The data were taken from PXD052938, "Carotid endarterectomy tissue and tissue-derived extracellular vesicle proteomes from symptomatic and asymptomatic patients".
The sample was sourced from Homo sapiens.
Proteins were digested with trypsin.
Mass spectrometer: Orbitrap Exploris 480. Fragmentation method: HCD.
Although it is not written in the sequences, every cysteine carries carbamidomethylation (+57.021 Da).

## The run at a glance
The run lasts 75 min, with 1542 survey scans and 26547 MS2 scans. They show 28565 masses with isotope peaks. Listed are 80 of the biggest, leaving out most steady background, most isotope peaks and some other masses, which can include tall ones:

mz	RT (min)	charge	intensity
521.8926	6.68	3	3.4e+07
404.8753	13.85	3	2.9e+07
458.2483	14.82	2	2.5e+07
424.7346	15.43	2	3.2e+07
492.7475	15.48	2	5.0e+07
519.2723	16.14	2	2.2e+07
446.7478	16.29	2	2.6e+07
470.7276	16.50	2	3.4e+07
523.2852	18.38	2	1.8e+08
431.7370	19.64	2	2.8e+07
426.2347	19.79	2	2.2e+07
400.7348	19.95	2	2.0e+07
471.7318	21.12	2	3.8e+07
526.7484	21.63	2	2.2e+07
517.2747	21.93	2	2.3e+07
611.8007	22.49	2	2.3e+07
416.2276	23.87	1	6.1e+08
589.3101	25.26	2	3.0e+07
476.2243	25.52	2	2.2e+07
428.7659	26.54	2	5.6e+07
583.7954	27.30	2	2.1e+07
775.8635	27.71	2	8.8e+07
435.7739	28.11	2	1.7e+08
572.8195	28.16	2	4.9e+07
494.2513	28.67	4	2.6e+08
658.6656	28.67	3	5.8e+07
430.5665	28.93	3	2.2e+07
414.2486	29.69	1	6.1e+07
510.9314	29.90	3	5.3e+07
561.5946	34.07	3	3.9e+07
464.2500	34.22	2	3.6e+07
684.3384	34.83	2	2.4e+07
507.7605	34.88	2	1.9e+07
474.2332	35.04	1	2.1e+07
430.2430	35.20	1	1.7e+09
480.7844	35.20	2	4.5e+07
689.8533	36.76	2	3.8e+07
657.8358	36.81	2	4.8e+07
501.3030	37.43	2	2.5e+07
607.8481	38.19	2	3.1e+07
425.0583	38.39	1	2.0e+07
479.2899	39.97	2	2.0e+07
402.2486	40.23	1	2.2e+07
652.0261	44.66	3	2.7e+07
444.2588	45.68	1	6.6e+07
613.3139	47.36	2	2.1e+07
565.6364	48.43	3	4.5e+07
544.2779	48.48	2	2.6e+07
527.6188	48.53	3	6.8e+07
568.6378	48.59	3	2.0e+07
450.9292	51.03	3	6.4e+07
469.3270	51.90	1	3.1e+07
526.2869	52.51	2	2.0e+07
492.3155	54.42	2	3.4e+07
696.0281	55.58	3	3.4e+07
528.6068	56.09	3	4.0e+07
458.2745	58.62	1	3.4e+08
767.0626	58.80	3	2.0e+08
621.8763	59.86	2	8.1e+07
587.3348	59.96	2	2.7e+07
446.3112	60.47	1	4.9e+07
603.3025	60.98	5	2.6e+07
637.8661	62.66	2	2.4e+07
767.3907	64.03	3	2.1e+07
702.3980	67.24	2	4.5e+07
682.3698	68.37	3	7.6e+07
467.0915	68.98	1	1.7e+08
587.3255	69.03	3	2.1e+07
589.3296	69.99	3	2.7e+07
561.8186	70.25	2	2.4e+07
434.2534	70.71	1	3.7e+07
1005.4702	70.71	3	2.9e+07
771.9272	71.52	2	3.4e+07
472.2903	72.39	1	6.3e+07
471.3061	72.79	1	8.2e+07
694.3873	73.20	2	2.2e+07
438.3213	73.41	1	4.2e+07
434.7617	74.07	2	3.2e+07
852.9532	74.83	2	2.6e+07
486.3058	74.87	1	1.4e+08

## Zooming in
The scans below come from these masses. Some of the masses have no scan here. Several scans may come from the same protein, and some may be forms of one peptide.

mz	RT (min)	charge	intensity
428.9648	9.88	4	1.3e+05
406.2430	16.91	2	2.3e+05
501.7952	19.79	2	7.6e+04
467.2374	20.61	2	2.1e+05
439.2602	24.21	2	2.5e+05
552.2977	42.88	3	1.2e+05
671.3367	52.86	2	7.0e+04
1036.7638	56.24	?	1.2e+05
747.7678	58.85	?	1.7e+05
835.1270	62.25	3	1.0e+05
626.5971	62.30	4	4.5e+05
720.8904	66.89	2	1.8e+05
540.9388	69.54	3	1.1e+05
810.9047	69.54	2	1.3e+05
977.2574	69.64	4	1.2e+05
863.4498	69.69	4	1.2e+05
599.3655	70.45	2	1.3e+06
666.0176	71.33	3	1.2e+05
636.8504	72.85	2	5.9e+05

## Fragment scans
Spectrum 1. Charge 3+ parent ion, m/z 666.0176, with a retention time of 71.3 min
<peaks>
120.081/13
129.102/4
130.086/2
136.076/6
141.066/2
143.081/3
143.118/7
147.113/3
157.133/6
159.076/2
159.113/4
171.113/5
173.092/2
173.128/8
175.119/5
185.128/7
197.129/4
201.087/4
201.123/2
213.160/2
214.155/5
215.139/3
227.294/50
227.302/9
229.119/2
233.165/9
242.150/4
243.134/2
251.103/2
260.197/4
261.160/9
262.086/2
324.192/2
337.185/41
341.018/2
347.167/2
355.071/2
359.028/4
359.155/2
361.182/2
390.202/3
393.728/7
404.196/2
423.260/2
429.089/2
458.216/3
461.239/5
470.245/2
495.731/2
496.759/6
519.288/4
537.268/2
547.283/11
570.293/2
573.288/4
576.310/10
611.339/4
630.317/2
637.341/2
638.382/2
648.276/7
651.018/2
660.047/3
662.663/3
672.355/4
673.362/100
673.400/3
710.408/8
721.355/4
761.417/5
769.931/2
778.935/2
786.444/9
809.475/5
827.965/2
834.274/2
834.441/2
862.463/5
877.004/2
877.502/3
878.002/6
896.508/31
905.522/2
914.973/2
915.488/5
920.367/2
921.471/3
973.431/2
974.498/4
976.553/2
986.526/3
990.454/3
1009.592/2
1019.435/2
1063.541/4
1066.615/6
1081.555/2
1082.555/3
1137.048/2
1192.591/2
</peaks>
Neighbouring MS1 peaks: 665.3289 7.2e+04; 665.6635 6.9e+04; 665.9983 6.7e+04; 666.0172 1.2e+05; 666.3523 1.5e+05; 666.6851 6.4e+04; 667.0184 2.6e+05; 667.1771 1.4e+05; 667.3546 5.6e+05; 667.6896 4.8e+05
Likeliest peptide: FLEFTTLSAAELPGSSAVR
Posterior probability: 99%
Marked peaks:
* 120.081 = imm(F)
* 141.066 = int SA-H2O
* 143.081 = int AA
* 143.118 = int AV-CO
* 159.076 = int SA
* 171.113 = int AV
* 173.092 = int AE-CO
* 173.128 = int LS-CO
* 175.119 = y1
* 197.129 = int TL-H2O
* 201.087 = int AE
* 201.123 = int LS
* 215.139 = int TL
* 233.165 = a2
* 243.134 = int LE
* 261.160 = b2
* 337.185 = y7++
* 359.155 = int SAAE
* 390.202 = b3
* 393.728 = y8++
* 519.288 = y5
* 537.268 = b4
* 576.310 = y6
* 673.362 = y7
* 721.355 = b6-H2O
* 786.444 = y8
* 834.441 = b7-H2O
* 915.488 = y9
* 921.471 = b8-H2O
* 986.526 = y10
* 1063.541 = b10-H2O
* 1081.555 = b10
* 1082.555 = b10 M+1
* 1192.591 = b11-H2O

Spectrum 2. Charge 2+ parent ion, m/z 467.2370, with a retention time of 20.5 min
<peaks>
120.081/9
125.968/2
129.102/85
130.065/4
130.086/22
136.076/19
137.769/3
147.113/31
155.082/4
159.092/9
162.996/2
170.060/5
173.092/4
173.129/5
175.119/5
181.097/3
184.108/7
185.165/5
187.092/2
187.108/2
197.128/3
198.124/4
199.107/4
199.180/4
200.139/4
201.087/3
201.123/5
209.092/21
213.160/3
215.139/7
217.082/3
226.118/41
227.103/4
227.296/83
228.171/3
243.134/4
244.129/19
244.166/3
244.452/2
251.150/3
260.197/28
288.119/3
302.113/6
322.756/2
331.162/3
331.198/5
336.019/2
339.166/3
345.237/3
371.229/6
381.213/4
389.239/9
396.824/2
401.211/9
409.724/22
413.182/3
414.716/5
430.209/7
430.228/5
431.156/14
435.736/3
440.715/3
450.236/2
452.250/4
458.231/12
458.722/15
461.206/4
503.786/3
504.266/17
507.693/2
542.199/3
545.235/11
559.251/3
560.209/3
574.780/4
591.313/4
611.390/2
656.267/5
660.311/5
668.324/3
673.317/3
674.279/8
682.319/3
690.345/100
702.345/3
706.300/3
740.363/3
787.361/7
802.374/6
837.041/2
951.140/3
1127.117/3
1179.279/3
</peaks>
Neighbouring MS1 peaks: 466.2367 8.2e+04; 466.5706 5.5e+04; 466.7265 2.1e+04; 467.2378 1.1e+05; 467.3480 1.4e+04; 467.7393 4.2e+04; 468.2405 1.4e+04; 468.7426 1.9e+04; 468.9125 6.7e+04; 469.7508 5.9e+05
Likeliest peptide: DKWDELK
Posterior probability: 99%
Marked peaks:
* 129.102 = y1-H2O
* 130.086 = y1-NH3
* 147.113 = y1
* 159.092 = imm(W)
* 215.139 = int EL-CO
* 226.118 = b2-H2O
* 227.103 = b2-NH3
* 243.134 = int EL
* 244.129 = b2
* 260.197 = y2
* 302.113 = int WD
* 371.229 = y3-H2O
* 389.239 = y3
* 401.211 = y6-NH3++
* 409.724 = y6++
* 413.182 = b3-NH3
* 430.209 = b3
* 431.156 = int WDE
* 458.231 = parent-H2O++
* 458.722 = parent-NH3++
* 504.266 = y4
* 545.235 = b4
* 559.251 = int KWDE
* 656.267 = b5-H2O
* 673.317 = y5-NH3
* 674.279 = b5
* 690.345 = y5
* 787.361 = b6

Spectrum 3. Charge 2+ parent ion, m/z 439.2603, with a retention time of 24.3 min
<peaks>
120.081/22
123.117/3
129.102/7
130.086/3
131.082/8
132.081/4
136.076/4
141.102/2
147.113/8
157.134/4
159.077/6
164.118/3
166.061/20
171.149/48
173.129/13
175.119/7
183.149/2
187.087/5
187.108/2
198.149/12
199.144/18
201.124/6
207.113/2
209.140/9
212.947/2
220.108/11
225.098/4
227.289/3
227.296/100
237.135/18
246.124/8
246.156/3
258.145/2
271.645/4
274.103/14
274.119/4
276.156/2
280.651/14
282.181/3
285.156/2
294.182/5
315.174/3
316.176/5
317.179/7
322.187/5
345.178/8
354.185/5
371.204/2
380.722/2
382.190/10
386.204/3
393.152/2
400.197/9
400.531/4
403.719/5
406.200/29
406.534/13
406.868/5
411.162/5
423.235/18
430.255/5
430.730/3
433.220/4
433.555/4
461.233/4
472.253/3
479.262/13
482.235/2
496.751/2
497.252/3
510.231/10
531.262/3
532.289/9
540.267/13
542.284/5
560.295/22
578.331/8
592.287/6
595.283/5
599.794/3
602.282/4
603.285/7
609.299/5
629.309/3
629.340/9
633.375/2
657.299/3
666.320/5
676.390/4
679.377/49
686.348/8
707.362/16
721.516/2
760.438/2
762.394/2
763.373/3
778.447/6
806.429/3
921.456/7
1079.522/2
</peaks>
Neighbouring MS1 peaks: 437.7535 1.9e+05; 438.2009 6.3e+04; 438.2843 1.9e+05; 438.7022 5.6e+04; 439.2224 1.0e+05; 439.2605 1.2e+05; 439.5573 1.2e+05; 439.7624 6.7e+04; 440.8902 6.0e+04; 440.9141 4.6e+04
Likeliest peptide: VVTVGQFK
Posterior probability: 99%
Marked peaks:
* 120.081 = imm(F)
* 129.102 = y1-H2O
* 130.086 = y1-NH3
* 147.113 = y1
* 171.149 = a2
* 199.144 = b2
* 258.145 = int TVG
* 282.181 = b3-H2O
* 285.156 = int VGQ
* 294.182 = y2
* 380.722 = y7-H2O++
* 386.204 = int TVGQ
* 430.255 = parent-H2O++
* 479.262 = y4
* 578.331 = y5
* 679.377 = y6
* 760.438 = y7-H2O
* 778.447 = y7
Likely co-fragmented peptide: VHSADVFHTFR [z=3] - y1 175.119, b2 237.135, y2 322.187, y3 423.235, b5 510.231, y4 560.295, b6 609.299, y5 707.362, y6 806.429, y7 921.456, y9 1079.522

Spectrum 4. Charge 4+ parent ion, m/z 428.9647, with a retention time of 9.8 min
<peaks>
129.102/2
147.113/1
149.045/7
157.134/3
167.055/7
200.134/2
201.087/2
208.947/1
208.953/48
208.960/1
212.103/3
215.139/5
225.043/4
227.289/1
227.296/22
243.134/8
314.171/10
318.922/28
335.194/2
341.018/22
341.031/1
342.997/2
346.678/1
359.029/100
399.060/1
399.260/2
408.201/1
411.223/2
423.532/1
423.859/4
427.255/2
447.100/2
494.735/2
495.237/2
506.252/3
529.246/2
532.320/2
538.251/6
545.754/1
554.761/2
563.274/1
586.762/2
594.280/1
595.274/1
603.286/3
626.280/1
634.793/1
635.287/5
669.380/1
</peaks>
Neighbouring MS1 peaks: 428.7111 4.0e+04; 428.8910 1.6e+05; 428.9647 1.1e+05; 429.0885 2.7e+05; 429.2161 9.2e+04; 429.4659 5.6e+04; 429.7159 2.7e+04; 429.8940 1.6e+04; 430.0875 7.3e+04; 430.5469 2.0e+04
Likeliest peptide: LEAIPNSGM(ox)DHTQRK
Posterior probability: 99%
Marked peaks:
* 129.102 = y1-H2O
* 147.113 = y1
* 215.139 = a2
* 243.134 = b2
* 314.171 = b3
* 335.194 = y5++
* 399.260 = a4
* 427.255 = b4
* 494.735 = y8++
* 495.237 = y8++ M+1
* 506.252 = y9-CH4SO++
* 529.246 = y9-H2O++
* 532.320 = y4
* 538.251 = y9++
* 563.274 = y10-CH4SO++
* 586.762 = y10-NH3++
* 595.274 = y10++
* 634.793 = y11-H2O++
* 635.287 = y11-NH3++
* 669.380 = y5

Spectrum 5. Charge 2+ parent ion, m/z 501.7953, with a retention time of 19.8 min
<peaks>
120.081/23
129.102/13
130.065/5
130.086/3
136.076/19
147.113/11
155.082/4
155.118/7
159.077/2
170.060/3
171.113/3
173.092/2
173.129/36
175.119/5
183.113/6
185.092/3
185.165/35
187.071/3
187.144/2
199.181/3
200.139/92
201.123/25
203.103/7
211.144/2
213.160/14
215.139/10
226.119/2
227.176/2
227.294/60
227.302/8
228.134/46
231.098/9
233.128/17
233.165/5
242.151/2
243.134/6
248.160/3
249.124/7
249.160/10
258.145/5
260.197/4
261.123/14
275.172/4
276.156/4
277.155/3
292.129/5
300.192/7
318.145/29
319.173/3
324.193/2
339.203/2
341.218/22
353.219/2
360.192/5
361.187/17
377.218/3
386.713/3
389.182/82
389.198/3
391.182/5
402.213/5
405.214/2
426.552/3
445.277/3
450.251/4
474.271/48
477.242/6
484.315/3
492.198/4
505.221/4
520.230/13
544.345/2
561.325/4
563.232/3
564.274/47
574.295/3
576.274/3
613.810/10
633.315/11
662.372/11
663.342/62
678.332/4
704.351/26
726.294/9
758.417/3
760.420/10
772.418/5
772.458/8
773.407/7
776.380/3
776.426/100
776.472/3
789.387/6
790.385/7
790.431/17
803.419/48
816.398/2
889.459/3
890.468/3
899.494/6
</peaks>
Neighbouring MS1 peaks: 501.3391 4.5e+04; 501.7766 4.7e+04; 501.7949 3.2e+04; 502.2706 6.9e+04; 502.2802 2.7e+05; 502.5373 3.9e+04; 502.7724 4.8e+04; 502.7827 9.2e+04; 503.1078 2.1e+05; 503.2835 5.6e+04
Likeliest peptide: LVQTAELTK
Posterior probability: 90%
Marked peaks:
* 129.102 = y1-H2O
* 130.086 = y1-NH3
* 147.113 = y1
* 185.165 = a2
* 213.160 = b2
* 248.160 = y2
* 324.193 = b3-NH3
* 341.218 = b3
* 386.713 = y7-H2O++
* 561.325 = y5
* 662.372 = y6
* 772.418 = y7-H2O
* 773.407 = y7-NH3
* 790.431 = y7

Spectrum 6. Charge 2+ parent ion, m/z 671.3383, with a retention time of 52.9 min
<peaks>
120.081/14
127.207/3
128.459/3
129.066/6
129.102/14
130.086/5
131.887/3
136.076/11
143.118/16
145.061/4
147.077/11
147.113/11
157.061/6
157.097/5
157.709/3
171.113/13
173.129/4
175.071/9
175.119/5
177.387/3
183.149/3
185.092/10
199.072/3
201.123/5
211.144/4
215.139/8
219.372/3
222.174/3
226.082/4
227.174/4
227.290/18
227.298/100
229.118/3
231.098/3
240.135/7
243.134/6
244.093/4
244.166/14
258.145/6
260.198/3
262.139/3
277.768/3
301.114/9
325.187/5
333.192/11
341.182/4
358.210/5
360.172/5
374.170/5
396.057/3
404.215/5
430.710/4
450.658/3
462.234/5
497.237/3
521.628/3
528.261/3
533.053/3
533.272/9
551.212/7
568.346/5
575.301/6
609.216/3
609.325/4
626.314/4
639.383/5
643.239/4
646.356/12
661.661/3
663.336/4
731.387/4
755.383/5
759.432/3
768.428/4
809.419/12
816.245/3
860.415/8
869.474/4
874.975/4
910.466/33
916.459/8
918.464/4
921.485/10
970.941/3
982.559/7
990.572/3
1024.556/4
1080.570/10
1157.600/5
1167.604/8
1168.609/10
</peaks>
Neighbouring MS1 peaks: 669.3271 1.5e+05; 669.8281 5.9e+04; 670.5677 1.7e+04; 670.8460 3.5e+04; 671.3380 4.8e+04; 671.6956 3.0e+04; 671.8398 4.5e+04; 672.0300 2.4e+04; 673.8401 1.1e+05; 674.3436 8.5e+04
Likeliest peptide: SSSGLTYIAEWK
Posterior probability: 99%
Marked peaks:
* 129.102 = y1-H2O
* 130.086 = y1-NH3
* 136.076 = imm(Y)
* 147.077 = a2
* 147.113 = y1
* 157.061 = b2-H2O
* 175.071 = b2
* 240.135 = int SGL-H2O
* 244.093 = b3-H2O
* 258.145 = int SGL
* 301.114 = b4-H2O
* 333.192 = y2
* 462.234 = y3
* 533.272 = y4
* 575.301 = y10-H2O++
* 646.356 = y5
* 910.466 = y7
* 1080.570 = y9
* 1167.604 = y10
* 1168.609 = y10 M+1

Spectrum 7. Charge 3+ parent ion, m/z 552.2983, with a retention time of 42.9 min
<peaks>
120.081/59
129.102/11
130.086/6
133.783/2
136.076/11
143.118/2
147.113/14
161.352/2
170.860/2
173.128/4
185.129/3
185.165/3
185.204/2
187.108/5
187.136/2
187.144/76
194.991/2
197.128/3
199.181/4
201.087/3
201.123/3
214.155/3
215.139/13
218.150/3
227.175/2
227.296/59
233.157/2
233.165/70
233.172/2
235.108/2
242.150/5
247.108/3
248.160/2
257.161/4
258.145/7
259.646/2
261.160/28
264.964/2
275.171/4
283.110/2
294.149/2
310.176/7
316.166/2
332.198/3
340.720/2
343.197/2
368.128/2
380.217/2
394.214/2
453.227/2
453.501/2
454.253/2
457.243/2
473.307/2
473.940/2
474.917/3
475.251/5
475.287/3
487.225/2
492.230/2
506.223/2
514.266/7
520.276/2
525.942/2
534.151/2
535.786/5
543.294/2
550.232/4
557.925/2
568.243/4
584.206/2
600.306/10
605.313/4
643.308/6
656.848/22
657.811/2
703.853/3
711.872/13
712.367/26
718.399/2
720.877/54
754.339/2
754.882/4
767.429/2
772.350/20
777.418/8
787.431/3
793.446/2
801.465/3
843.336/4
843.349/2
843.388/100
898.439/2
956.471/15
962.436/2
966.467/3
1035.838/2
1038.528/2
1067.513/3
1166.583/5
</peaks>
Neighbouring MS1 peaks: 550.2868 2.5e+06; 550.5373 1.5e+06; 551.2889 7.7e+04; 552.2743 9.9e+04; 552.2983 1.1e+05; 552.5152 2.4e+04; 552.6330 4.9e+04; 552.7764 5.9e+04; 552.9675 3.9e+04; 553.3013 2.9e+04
Likeliest peptide: TLQLEYRFETVQK
Posterior probability: 99%
Marked peaks:
* 120.081 = imm(F)
* 129.102 = y1-H2O
* 130.086 = y1-NH3
* 136.076 = imm(Y)
* 147.113 = y1
* 173.128 = int TV-CO
* 187.144 = a2
* 197.128 = b2-H2O
* 201.123 = int TV
* 214.155 = int LQ-CO
* 215.139 = b2
* 242.150 = int LQ
* 257.161 = y2-H2O
* 258.145 = y2-NH3
* 275.171 = y2
* 343.197 = b3
* 454.253 = y7++
* 475.287 = y4
* 535.786 = y8++
* 600.306 = y9++
* 656.848 = y10++
* 711.872 = y11-H2O++
* 712.367 = y11-NH3++
* 720.877 = y11++
* 777.418 = y12++

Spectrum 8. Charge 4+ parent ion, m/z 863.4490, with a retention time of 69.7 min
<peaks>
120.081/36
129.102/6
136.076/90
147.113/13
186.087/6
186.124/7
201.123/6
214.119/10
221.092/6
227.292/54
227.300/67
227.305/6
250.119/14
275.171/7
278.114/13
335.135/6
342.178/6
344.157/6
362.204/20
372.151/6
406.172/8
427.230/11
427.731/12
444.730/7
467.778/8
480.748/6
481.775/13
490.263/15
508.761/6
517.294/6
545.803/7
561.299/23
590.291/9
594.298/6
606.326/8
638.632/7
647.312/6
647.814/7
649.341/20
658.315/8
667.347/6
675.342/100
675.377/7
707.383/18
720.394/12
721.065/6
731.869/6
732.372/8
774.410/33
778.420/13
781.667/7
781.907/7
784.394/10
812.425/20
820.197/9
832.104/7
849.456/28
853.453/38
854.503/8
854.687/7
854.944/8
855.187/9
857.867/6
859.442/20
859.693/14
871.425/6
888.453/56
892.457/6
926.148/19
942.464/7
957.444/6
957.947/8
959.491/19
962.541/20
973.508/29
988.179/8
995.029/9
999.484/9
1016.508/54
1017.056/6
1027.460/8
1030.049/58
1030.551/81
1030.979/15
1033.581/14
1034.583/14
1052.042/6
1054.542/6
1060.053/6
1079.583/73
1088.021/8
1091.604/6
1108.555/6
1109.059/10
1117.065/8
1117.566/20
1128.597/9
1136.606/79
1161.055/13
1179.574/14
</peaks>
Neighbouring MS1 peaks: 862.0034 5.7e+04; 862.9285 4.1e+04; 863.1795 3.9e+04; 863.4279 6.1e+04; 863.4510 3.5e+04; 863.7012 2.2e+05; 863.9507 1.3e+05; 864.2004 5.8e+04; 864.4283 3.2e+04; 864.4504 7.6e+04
Likeliest peptide: GNTALHIAALAGQDEVVRELVNYGANVNAQSQK
Posterior probability: 99%
Marked peaks:
* 129.102 = y1-H2O
* 136.076 = imm(Y)
* 147.113 = y1
* 186.087 = int GQ
* 186.124 = int VN-CO
* 214.119 = int VN
* 221.092 = int YG
* 250.119 = int NY-CO
* 275.171 = y2
* 278.114 = int NY
* 335.135 = int NYG
* 342.178 = int GANV
* 344.157 = b4
* 362.204 = y3
* 372.151 = int AGQD
* 406.172 = int NYGA
* 444.730 = y8++
* 481.775 = b10++
* 490.263 = y4
* 508.761 = y10++
* 517.294 = b11++
* 545.803 = b12++
* 561.299 = y5
* 590.291 = y11++
* 594.298 = b6
* 606.326 = b18+++
* 647.312 = y12++
* 647.814 = y12++ M+1
* 649.341 = b19+++
* 658.315 = y6-NH3
* 667.347 = b14++
* 675.342 = y6
* 707.383 = b7
* 731.869 = b15++
* 732.372 = b15++ M+1
* 774.410 = y7
* 778.420 = b8
* 812.425 = b23+++
* 849.456 = b9
* 871.425 = y8-NH3
* 888.453 = y8
* 926.148 = b27+++
* 942.464 = y9-NH3
* 959.491 = y9
* 962.541 = b10
* 973.508 = b19++
* 995.029 = y18++
* 999.484 = y10-NH3
* 1016.508 = y10
* 1030.049 = b20++
* 1030.551 = b20++ M+1
* 1033.581 = b11
* 1034.583 = b11 M+1
* 1079.583 = b21++
* 1108.555 = y20-NH3++
* 1109.059 = y20-NH3++ M+1
* 1117.065 = y20++
* 1117.566 = y20++ M+1
* 1136.606 = b22++
* 1179.574 = y11

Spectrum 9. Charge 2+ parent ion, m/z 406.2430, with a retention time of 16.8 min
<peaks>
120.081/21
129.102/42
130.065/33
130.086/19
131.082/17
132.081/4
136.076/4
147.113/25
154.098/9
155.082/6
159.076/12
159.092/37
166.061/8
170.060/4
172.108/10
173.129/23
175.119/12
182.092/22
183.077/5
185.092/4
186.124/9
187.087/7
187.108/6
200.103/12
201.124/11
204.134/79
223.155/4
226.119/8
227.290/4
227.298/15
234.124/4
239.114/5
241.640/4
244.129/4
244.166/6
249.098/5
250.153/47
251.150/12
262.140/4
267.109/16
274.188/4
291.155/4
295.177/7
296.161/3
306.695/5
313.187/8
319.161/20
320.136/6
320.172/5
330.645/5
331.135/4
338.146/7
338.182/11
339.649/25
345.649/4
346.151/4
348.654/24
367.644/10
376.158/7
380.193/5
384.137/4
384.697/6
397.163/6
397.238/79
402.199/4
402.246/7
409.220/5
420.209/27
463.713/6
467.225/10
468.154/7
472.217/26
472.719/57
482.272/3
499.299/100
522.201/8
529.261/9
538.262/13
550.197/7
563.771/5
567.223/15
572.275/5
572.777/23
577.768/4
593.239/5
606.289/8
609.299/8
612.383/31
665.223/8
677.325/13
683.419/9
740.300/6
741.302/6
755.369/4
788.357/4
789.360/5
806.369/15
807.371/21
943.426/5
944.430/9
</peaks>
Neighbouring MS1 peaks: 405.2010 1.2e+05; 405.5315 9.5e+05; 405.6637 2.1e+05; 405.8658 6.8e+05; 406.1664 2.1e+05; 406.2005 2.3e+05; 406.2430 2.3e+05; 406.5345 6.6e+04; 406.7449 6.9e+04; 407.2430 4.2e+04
Likeliest peptide: QALPQVR
Posterior probability: 99%
Marked peaks:
* 172.108 = a2
* 175.119 = y1
* 182.092 = b2-H2O
* 183.077 = b2-NH3
* 200.103 = b2
* 241.640 = y4-NH3++
* 250.153 = y4++
* 274.188 = y2
* 295.177 = b3-H2O
* 296.161 = b3-NH3
* 306.695 = y5++
* 313.187 = b3
* 397.238 = parent-H2O++
* 402.246 = y3
* 482.272 = y4-NH3
* 499.299 = y4
* 612.383 = y5
* 683.419 = y6

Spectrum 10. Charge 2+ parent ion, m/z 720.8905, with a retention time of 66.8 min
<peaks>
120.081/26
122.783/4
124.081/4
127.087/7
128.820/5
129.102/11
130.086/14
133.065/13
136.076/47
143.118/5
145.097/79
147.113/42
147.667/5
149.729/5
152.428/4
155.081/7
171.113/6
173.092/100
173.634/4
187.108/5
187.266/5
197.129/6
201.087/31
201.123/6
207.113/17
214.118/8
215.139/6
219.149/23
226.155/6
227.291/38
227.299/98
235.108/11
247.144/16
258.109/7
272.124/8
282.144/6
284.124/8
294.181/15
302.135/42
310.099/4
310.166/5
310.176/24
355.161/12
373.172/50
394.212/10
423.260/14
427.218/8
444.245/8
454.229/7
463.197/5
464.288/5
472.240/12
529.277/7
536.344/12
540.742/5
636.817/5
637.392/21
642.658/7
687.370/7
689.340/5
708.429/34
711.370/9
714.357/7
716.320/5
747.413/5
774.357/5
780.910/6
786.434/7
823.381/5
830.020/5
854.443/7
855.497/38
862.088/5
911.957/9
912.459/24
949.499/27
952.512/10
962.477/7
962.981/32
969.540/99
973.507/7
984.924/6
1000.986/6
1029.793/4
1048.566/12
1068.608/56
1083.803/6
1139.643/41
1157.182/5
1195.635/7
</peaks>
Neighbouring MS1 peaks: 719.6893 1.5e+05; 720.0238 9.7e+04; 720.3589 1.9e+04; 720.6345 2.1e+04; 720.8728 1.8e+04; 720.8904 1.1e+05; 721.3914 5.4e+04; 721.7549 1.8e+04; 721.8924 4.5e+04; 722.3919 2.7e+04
Likeliest peptide: TAEAVNFATLLYK
Posterior probability: 99%
Marked peaks:
* 120.081 = imm(F)
* 129.102 = y1-H2O
* 130.086 = y1-NH3
* 136.076 = imm(Y)
* 143.118 = int AV-CO
* 145.097 = a2
* 147.113 = y1
* 155.081 = b2-H2O
* 171.113 = int AV
* 173.092 = b2
* 197.129 = int TL-H2O
* 201.087 = int AE
* 214.118 = int VN
* 215.139 = int TL
* 272.124 = int AEA
* 284.124 = b3-H2O
* 302.135 = b3
* 310.176 = y2
* 355.161 = b4-H2O
* 373.172 = b4
* 423.260 = y3
* 444.245 = a5
* 454.229 = b5-H2O
* 472.240 = b5
* 536.344 = y4
* 637.392 = y5
* 708.429 = y6
* 716.320 = b7-NH3
* 855.497 = y7
* 952.512 = y8-NH3
* 969.540 = y8
* 1068.608 = y9
* 1139.643 = y10

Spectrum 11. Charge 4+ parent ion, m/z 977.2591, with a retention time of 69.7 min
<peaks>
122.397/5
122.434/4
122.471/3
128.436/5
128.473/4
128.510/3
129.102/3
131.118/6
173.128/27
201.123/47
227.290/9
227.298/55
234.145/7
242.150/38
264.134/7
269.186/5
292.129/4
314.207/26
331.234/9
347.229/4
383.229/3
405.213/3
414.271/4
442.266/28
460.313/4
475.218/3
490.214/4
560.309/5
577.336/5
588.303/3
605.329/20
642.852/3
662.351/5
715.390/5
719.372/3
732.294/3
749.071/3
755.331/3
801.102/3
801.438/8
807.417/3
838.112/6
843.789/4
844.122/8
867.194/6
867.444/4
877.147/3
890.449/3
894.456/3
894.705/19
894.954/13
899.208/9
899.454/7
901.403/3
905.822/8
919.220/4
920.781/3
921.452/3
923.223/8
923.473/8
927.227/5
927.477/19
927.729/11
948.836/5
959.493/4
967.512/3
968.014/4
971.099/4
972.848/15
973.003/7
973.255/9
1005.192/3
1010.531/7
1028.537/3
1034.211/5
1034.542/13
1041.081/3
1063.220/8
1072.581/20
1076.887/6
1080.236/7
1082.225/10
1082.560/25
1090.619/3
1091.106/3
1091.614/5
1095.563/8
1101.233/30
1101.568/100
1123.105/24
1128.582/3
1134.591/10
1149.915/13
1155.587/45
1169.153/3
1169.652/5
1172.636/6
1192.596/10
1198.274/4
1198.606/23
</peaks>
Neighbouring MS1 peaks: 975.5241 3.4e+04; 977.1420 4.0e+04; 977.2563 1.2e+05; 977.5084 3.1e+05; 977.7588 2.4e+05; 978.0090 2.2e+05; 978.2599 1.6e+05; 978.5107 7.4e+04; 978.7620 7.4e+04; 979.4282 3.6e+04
Likeliest peptide: SLLQYGGSANAESVQGVTPLHLAAQEGHAEM(ox)VALLLSK
Posterior probability: 99%
Marked peaks:
* 129.102 = y1-H2O
* 173.128 = a2
* 201.123 = b2
* 234.145 = y2
* 314.207 = b3
* 347.229 = y3
* 405.213 = int LQY
* 414.271 = a4
* 442.266 = b4
* 460.313 = y4
* 577.336 = a5
* 588.303 = b5-NH3
* 605.329 = b5
* 642.852 = y12++
* 662.351 = b6
* 715.390 = y20+++
* 719.372 = b7
* 749.071 = y21+++
* 801.102 = y23+++
* 801.438 = y23+++ M+1
* 843.789 = y24+++
* 844.122 = y24+++ M+1
* 905.822 = y26+++
* 927.227 = y36++++
* 927.477 = y36++++ M+1
* 927.729 = y36++++ M+2
* 948.836 = y27+++
* 967.512 = y18++
* 968.014 = y18++ M+1
* 973.003 = parent-NH3++++
* 973.255 = parent-NH3++++ M+1
* 1010.531 = y29+++
* 1034.211 = y30+++
* 1034.542 = y30+++ M+1
* 1063.220 = y31+++
* 1072.581 = y20++
* 1082.225 = y32+++
* 1082.560 = y32+++ M+1
* 1090.619 = y10
* 1091.106 = y21-CH4SO++
* 1091.614 = y21-CH4SO++ M+1
* 1101.233 = y33+++
* 1101.568 = y33+++ M+1
* 1123.105 = y21++
* 1155.587 = y34+++
* 1172.636 = y22++
* 1198.274 = y35+++

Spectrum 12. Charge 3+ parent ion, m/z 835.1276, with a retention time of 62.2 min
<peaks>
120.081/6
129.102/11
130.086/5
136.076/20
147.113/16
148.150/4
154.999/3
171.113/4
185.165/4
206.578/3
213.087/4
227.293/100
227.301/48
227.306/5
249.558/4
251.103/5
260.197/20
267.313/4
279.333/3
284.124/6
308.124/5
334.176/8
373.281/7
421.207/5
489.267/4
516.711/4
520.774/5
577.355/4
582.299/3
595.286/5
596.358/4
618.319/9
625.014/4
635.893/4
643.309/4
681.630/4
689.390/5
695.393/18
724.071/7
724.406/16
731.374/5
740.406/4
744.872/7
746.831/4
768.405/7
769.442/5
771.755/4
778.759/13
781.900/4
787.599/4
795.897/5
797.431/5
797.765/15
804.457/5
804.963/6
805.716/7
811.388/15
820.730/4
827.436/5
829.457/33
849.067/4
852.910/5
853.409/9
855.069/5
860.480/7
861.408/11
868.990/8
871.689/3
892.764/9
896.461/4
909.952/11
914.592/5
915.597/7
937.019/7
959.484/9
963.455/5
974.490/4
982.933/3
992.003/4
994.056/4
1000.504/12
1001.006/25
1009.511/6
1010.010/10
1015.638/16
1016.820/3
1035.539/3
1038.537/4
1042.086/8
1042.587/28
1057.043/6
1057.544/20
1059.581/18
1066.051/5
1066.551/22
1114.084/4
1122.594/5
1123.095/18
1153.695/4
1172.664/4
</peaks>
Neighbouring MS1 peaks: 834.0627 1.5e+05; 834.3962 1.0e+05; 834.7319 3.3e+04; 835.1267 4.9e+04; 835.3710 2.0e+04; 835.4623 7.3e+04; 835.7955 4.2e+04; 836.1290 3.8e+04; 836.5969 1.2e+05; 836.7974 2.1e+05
Likeliest peptide: LGYSPLHQAAQQGHTDIVTLLLK
Posterior probability: 99%
Marked peaks:
* 129.102 = y1-H2O
* 130.086 = y1-NH3
* 136.076 = imm(Y)
* 147.113 = y1
* 171.113 = b2
* 260.197 = y2
* 308.124 = int GYS
* 334.176 = b3
* 373.281 = y3
* 421.207 = b4
* 596.358 = y11-H2O++
* 724.071 = y20+++
* 724.406 = y20+++ M+1
* 740.406 = a7
* 744.872 = b14++
* 768.405 = b7
* 797.431 = y22+++
* 804.457 = y15++
* 804.963 = y15++ M+1
* 829.457 = parent-NH3+++
* 852.910 = b16++
* 853.409 = b16++ M+1
* 896.461 = b8
* 914.592 = y8
* 937.019 = y17++
* 1000.504 = b19-H2O++
* 1001.006 = b19-H2O++ M+1
* 1009.511 = b19++
* 1010.010 = b19++ M+1
* 1015.638 = y9
* 1038.537 = b10
* 1042.086 = y19++
* 1057.043 = b20-H2O++
* 1057.544 = b20-NH3++
* 1066.051 = b20++
* 1114.084 = b21-NH3++
* 1122.594 = b21++

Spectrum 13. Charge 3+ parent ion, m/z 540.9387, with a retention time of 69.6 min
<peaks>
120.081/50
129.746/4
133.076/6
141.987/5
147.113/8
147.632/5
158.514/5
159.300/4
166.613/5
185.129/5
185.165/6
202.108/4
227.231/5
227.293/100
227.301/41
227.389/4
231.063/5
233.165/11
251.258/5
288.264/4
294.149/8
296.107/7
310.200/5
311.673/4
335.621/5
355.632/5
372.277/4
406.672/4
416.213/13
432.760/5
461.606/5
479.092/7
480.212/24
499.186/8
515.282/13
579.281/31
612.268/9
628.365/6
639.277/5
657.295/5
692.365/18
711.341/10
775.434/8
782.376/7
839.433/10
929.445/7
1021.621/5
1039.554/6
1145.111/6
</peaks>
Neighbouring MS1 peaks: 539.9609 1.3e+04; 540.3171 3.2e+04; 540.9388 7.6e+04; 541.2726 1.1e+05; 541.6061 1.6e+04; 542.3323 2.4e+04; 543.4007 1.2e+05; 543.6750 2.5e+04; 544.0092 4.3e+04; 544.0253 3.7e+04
Likeliest peptide: M(ox)STYLVAFIVGEM(ox)K
Posterior probability: 99%
Marked peaks:
* 120.081 = imm(F)
* 147.113 = y1
* 294.149 = y2
* 416.213 = y4-CH4SO
* 480.212 = y4
* 499.186 = b4
* 515.282 = y5-CH4SO
* 579.281 = y5
* 612.268 = b5
* 628.365 = y6-CH4SO
* 692.365 = y6
* 711.341 = b6
* 775.434 = y7-CH4SO
* 782.376 = b7
* 839.433 = y7
* 929.445 = b8

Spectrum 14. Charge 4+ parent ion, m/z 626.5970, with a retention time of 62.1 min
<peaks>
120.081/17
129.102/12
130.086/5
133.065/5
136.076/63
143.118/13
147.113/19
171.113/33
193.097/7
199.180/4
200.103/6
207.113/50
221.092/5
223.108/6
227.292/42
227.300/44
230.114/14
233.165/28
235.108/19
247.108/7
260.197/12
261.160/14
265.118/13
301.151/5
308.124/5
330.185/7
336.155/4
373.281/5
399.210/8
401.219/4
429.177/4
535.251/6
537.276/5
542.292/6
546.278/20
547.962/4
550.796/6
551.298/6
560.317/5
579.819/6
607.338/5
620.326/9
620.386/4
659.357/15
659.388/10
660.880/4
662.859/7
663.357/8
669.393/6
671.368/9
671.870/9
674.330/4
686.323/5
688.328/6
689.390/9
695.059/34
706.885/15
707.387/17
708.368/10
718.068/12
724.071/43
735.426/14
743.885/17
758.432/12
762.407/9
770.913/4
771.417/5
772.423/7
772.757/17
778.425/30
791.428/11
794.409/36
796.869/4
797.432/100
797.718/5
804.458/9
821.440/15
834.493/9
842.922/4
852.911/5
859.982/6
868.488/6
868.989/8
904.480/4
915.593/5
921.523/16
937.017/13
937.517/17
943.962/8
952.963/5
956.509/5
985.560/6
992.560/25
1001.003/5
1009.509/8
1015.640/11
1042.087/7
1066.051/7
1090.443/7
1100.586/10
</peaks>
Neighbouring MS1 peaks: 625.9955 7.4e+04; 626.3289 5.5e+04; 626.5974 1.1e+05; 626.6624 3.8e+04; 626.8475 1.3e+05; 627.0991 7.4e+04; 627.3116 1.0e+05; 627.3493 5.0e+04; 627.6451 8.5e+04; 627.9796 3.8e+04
Same neutral mass as scan 12, in a different charge state and at about the same time. Recurring here: scan 12's y2, y3, y9, y15++, y17++, y19++, y20+++ and y22+++.
Likeliest peptide: LGYSPLHQAAQQGHTDIVTLLLK
Posterior probability: 99%
Marked peaks:
* 129.102 = y1-H2O
* 130.086 = y1-NH3
* 136.076 = imm(Y)
* 143.118 = a2
* 147.113 = y1
* 171.113 = b2
* 260.197 = y2
* 308.124 = int GYS
* 373.281 = y3
* 660.880 = y12-NH3++
* 669.393 = y12++
* 695.059 = y19+++
* 724.071 = y20+++
* 778.425 = y21+++
* 797.432 = y22+++
* 804.458 = y15++
* 852.911 = b16++
* 859.982 = y16-NH3++
* 868.488 = y16++
* 868.989 = y16++ M+1
* 937.017 = y17++
* 937.517 = y17++ M+1
* 1001.003 = b19-NH3++
* 1009.509 = b19++
* 1015.640 = y9
* 1042.087 = y19++
* 1066.051 = b20++
Likely co-fragmented peptide: SFTQAQLDGGLVLFSHR [z=3] - b2 235.108, b3 336.155, y3 399.210, b5 535.251, y4 546.278, y6 758.432, y9 985.560, y10 1100.586

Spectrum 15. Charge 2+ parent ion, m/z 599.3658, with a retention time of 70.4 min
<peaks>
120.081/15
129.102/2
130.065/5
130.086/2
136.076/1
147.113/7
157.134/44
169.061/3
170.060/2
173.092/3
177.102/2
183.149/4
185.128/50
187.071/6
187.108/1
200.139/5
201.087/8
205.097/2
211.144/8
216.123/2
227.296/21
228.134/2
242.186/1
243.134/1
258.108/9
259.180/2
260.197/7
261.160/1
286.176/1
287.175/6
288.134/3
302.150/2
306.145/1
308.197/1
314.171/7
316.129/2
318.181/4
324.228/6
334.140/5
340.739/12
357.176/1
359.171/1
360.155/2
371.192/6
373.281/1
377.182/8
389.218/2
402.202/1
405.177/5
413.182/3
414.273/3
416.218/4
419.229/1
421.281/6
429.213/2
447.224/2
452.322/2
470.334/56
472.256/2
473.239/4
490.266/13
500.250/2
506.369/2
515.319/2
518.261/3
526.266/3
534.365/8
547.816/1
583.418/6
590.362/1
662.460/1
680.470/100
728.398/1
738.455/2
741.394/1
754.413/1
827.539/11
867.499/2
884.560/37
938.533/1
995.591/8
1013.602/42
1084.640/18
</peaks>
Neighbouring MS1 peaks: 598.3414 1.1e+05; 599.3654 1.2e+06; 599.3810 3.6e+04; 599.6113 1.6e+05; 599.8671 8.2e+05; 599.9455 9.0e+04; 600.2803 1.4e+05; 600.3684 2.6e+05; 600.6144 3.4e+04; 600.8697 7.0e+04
Likeliest peptide: LAEGFPLPLLK
Posterior probability: 99%
Marked peaks:
* 120.081 = imm(F)
* 129.102 = y1-H2O
* 130.086 = y1-NH3
* 147.113 = y1
* 157.134 = a2
* 169.061 = int EG-H2O
* 173.092 = int AE-CO
* 177.102 = int GF-CO
* 183.149 = int PL-CO
* 185.128 = b2
* 187.071 = int EG
* 201.087 = int AE
* 205.097 = int GF
* 211.144 = int PL
* 242.186 = y2-H2O
* 258.108 = int AEG
* 260.197 = y2
* 286.176 = a3
* 302.150 = int GFP
* 308.197 = int PLP
* 314.171 = b3
* 316.129 = int EGF-H2O
* 324.228 = int LPL
* 334.140 = int EGF
* 340.739 = y6++
* 371.192 = b4
* 373.281 = y3
* 405.177 = int AEGF
* 414.273 = y7++
* 421.281 = int PLPL
* 452.322 = y4-H2O
* 470.334 = y4
* 490.266 = a5
* 500.250 = b5-H2O
* 518.261 = b5
* 534.365 = int PLPLL
* 583.418 = y5
* 590.362 = parent-H2O++
* 680.470 = y6
* 728.398 = b7
* 827.539 = y7
* 884.560 = y8
* 938.533 = b9
* 995.591 = y9-H2O
* 1013.602 = y9
* 1084.640 = y10

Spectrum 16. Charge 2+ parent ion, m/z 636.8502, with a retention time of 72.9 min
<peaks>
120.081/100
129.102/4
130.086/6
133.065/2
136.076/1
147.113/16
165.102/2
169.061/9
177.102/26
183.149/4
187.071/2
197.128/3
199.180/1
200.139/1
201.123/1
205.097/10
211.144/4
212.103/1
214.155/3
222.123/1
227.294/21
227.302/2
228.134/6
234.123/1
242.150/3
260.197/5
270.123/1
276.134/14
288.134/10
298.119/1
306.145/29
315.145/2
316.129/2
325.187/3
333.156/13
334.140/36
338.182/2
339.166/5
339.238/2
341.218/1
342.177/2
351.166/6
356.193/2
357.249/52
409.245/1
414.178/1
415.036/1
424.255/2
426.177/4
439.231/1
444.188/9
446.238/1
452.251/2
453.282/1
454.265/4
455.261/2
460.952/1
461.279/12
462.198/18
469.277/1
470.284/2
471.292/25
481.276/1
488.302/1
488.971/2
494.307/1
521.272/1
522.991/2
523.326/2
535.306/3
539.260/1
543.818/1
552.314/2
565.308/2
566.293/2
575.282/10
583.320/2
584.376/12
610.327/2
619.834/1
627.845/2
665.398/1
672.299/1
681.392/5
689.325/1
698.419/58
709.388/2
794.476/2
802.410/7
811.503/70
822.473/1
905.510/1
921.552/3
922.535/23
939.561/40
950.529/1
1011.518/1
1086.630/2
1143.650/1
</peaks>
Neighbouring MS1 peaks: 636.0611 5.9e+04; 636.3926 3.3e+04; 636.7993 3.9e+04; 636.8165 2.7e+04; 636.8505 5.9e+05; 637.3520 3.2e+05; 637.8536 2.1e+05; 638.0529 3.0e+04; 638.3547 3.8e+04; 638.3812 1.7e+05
Likeliest peptide: unassigned

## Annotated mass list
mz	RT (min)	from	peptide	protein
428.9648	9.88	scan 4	LEAIPNSGM(ox)DHTQRK	SLC44A1
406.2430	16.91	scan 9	QALPQVR	CPNE1
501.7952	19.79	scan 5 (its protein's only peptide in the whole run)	LVQTAELTK	GMFB (or a close relative) (rests on one peptide)
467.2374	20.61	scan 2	DKWDELK	PODXL
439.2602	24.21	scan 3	VVTVGQFK	VPS29
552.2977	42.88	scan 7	TLQLEYRFETVQK	CPNE1
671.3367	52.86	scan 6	SSSGLTYIAEWK	MAN1A1
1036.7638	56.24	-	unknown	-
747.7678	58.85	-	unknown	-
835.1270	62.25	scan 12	LGYSPLHQAAQQGHTDIVTLLLK	ANK1
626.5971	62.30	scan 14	LGYSPLHQAAQQGHTDIVTLLLK	ANK1
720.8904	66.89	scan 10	TAEAVNFATLLYK	ANK1
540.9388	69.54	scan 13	M(ox)STYLVAFIVGEM(ox)K	LNPEP
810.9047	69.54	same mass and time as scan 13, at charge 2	M(ox)STYLVAFIVGEM(ox)K	LNPEP
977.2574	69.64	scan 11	SLLQYGGSANAESVQGVTPLHLAAQEGHAEM(ox)VALLLSK	ANK1
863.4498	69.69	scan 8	GNTALHIAALAGQDEVVRELVNYGANVNAQSQK	ANK1
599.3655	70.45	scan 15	LAEGFPLPLLK	LBP
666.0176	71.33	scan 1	FLEFTTLSAAELPGSSAVR	RFTN1
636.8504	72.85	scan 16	unknown	-

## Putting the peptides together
- Scans 7 and 9: 2 peptides of Copine-1 (CPNE1, Q99829). These scans cover residues 61-73 and 378-384 of its 537 residues.
- Scans 8, 10, 11, 12 and 14: 4 peptides of Ankyrin-1 (ANK1, P16157). These scans cover residues 78-110, 620-657, 733-755 and 1219-1231 of its 1881 residues.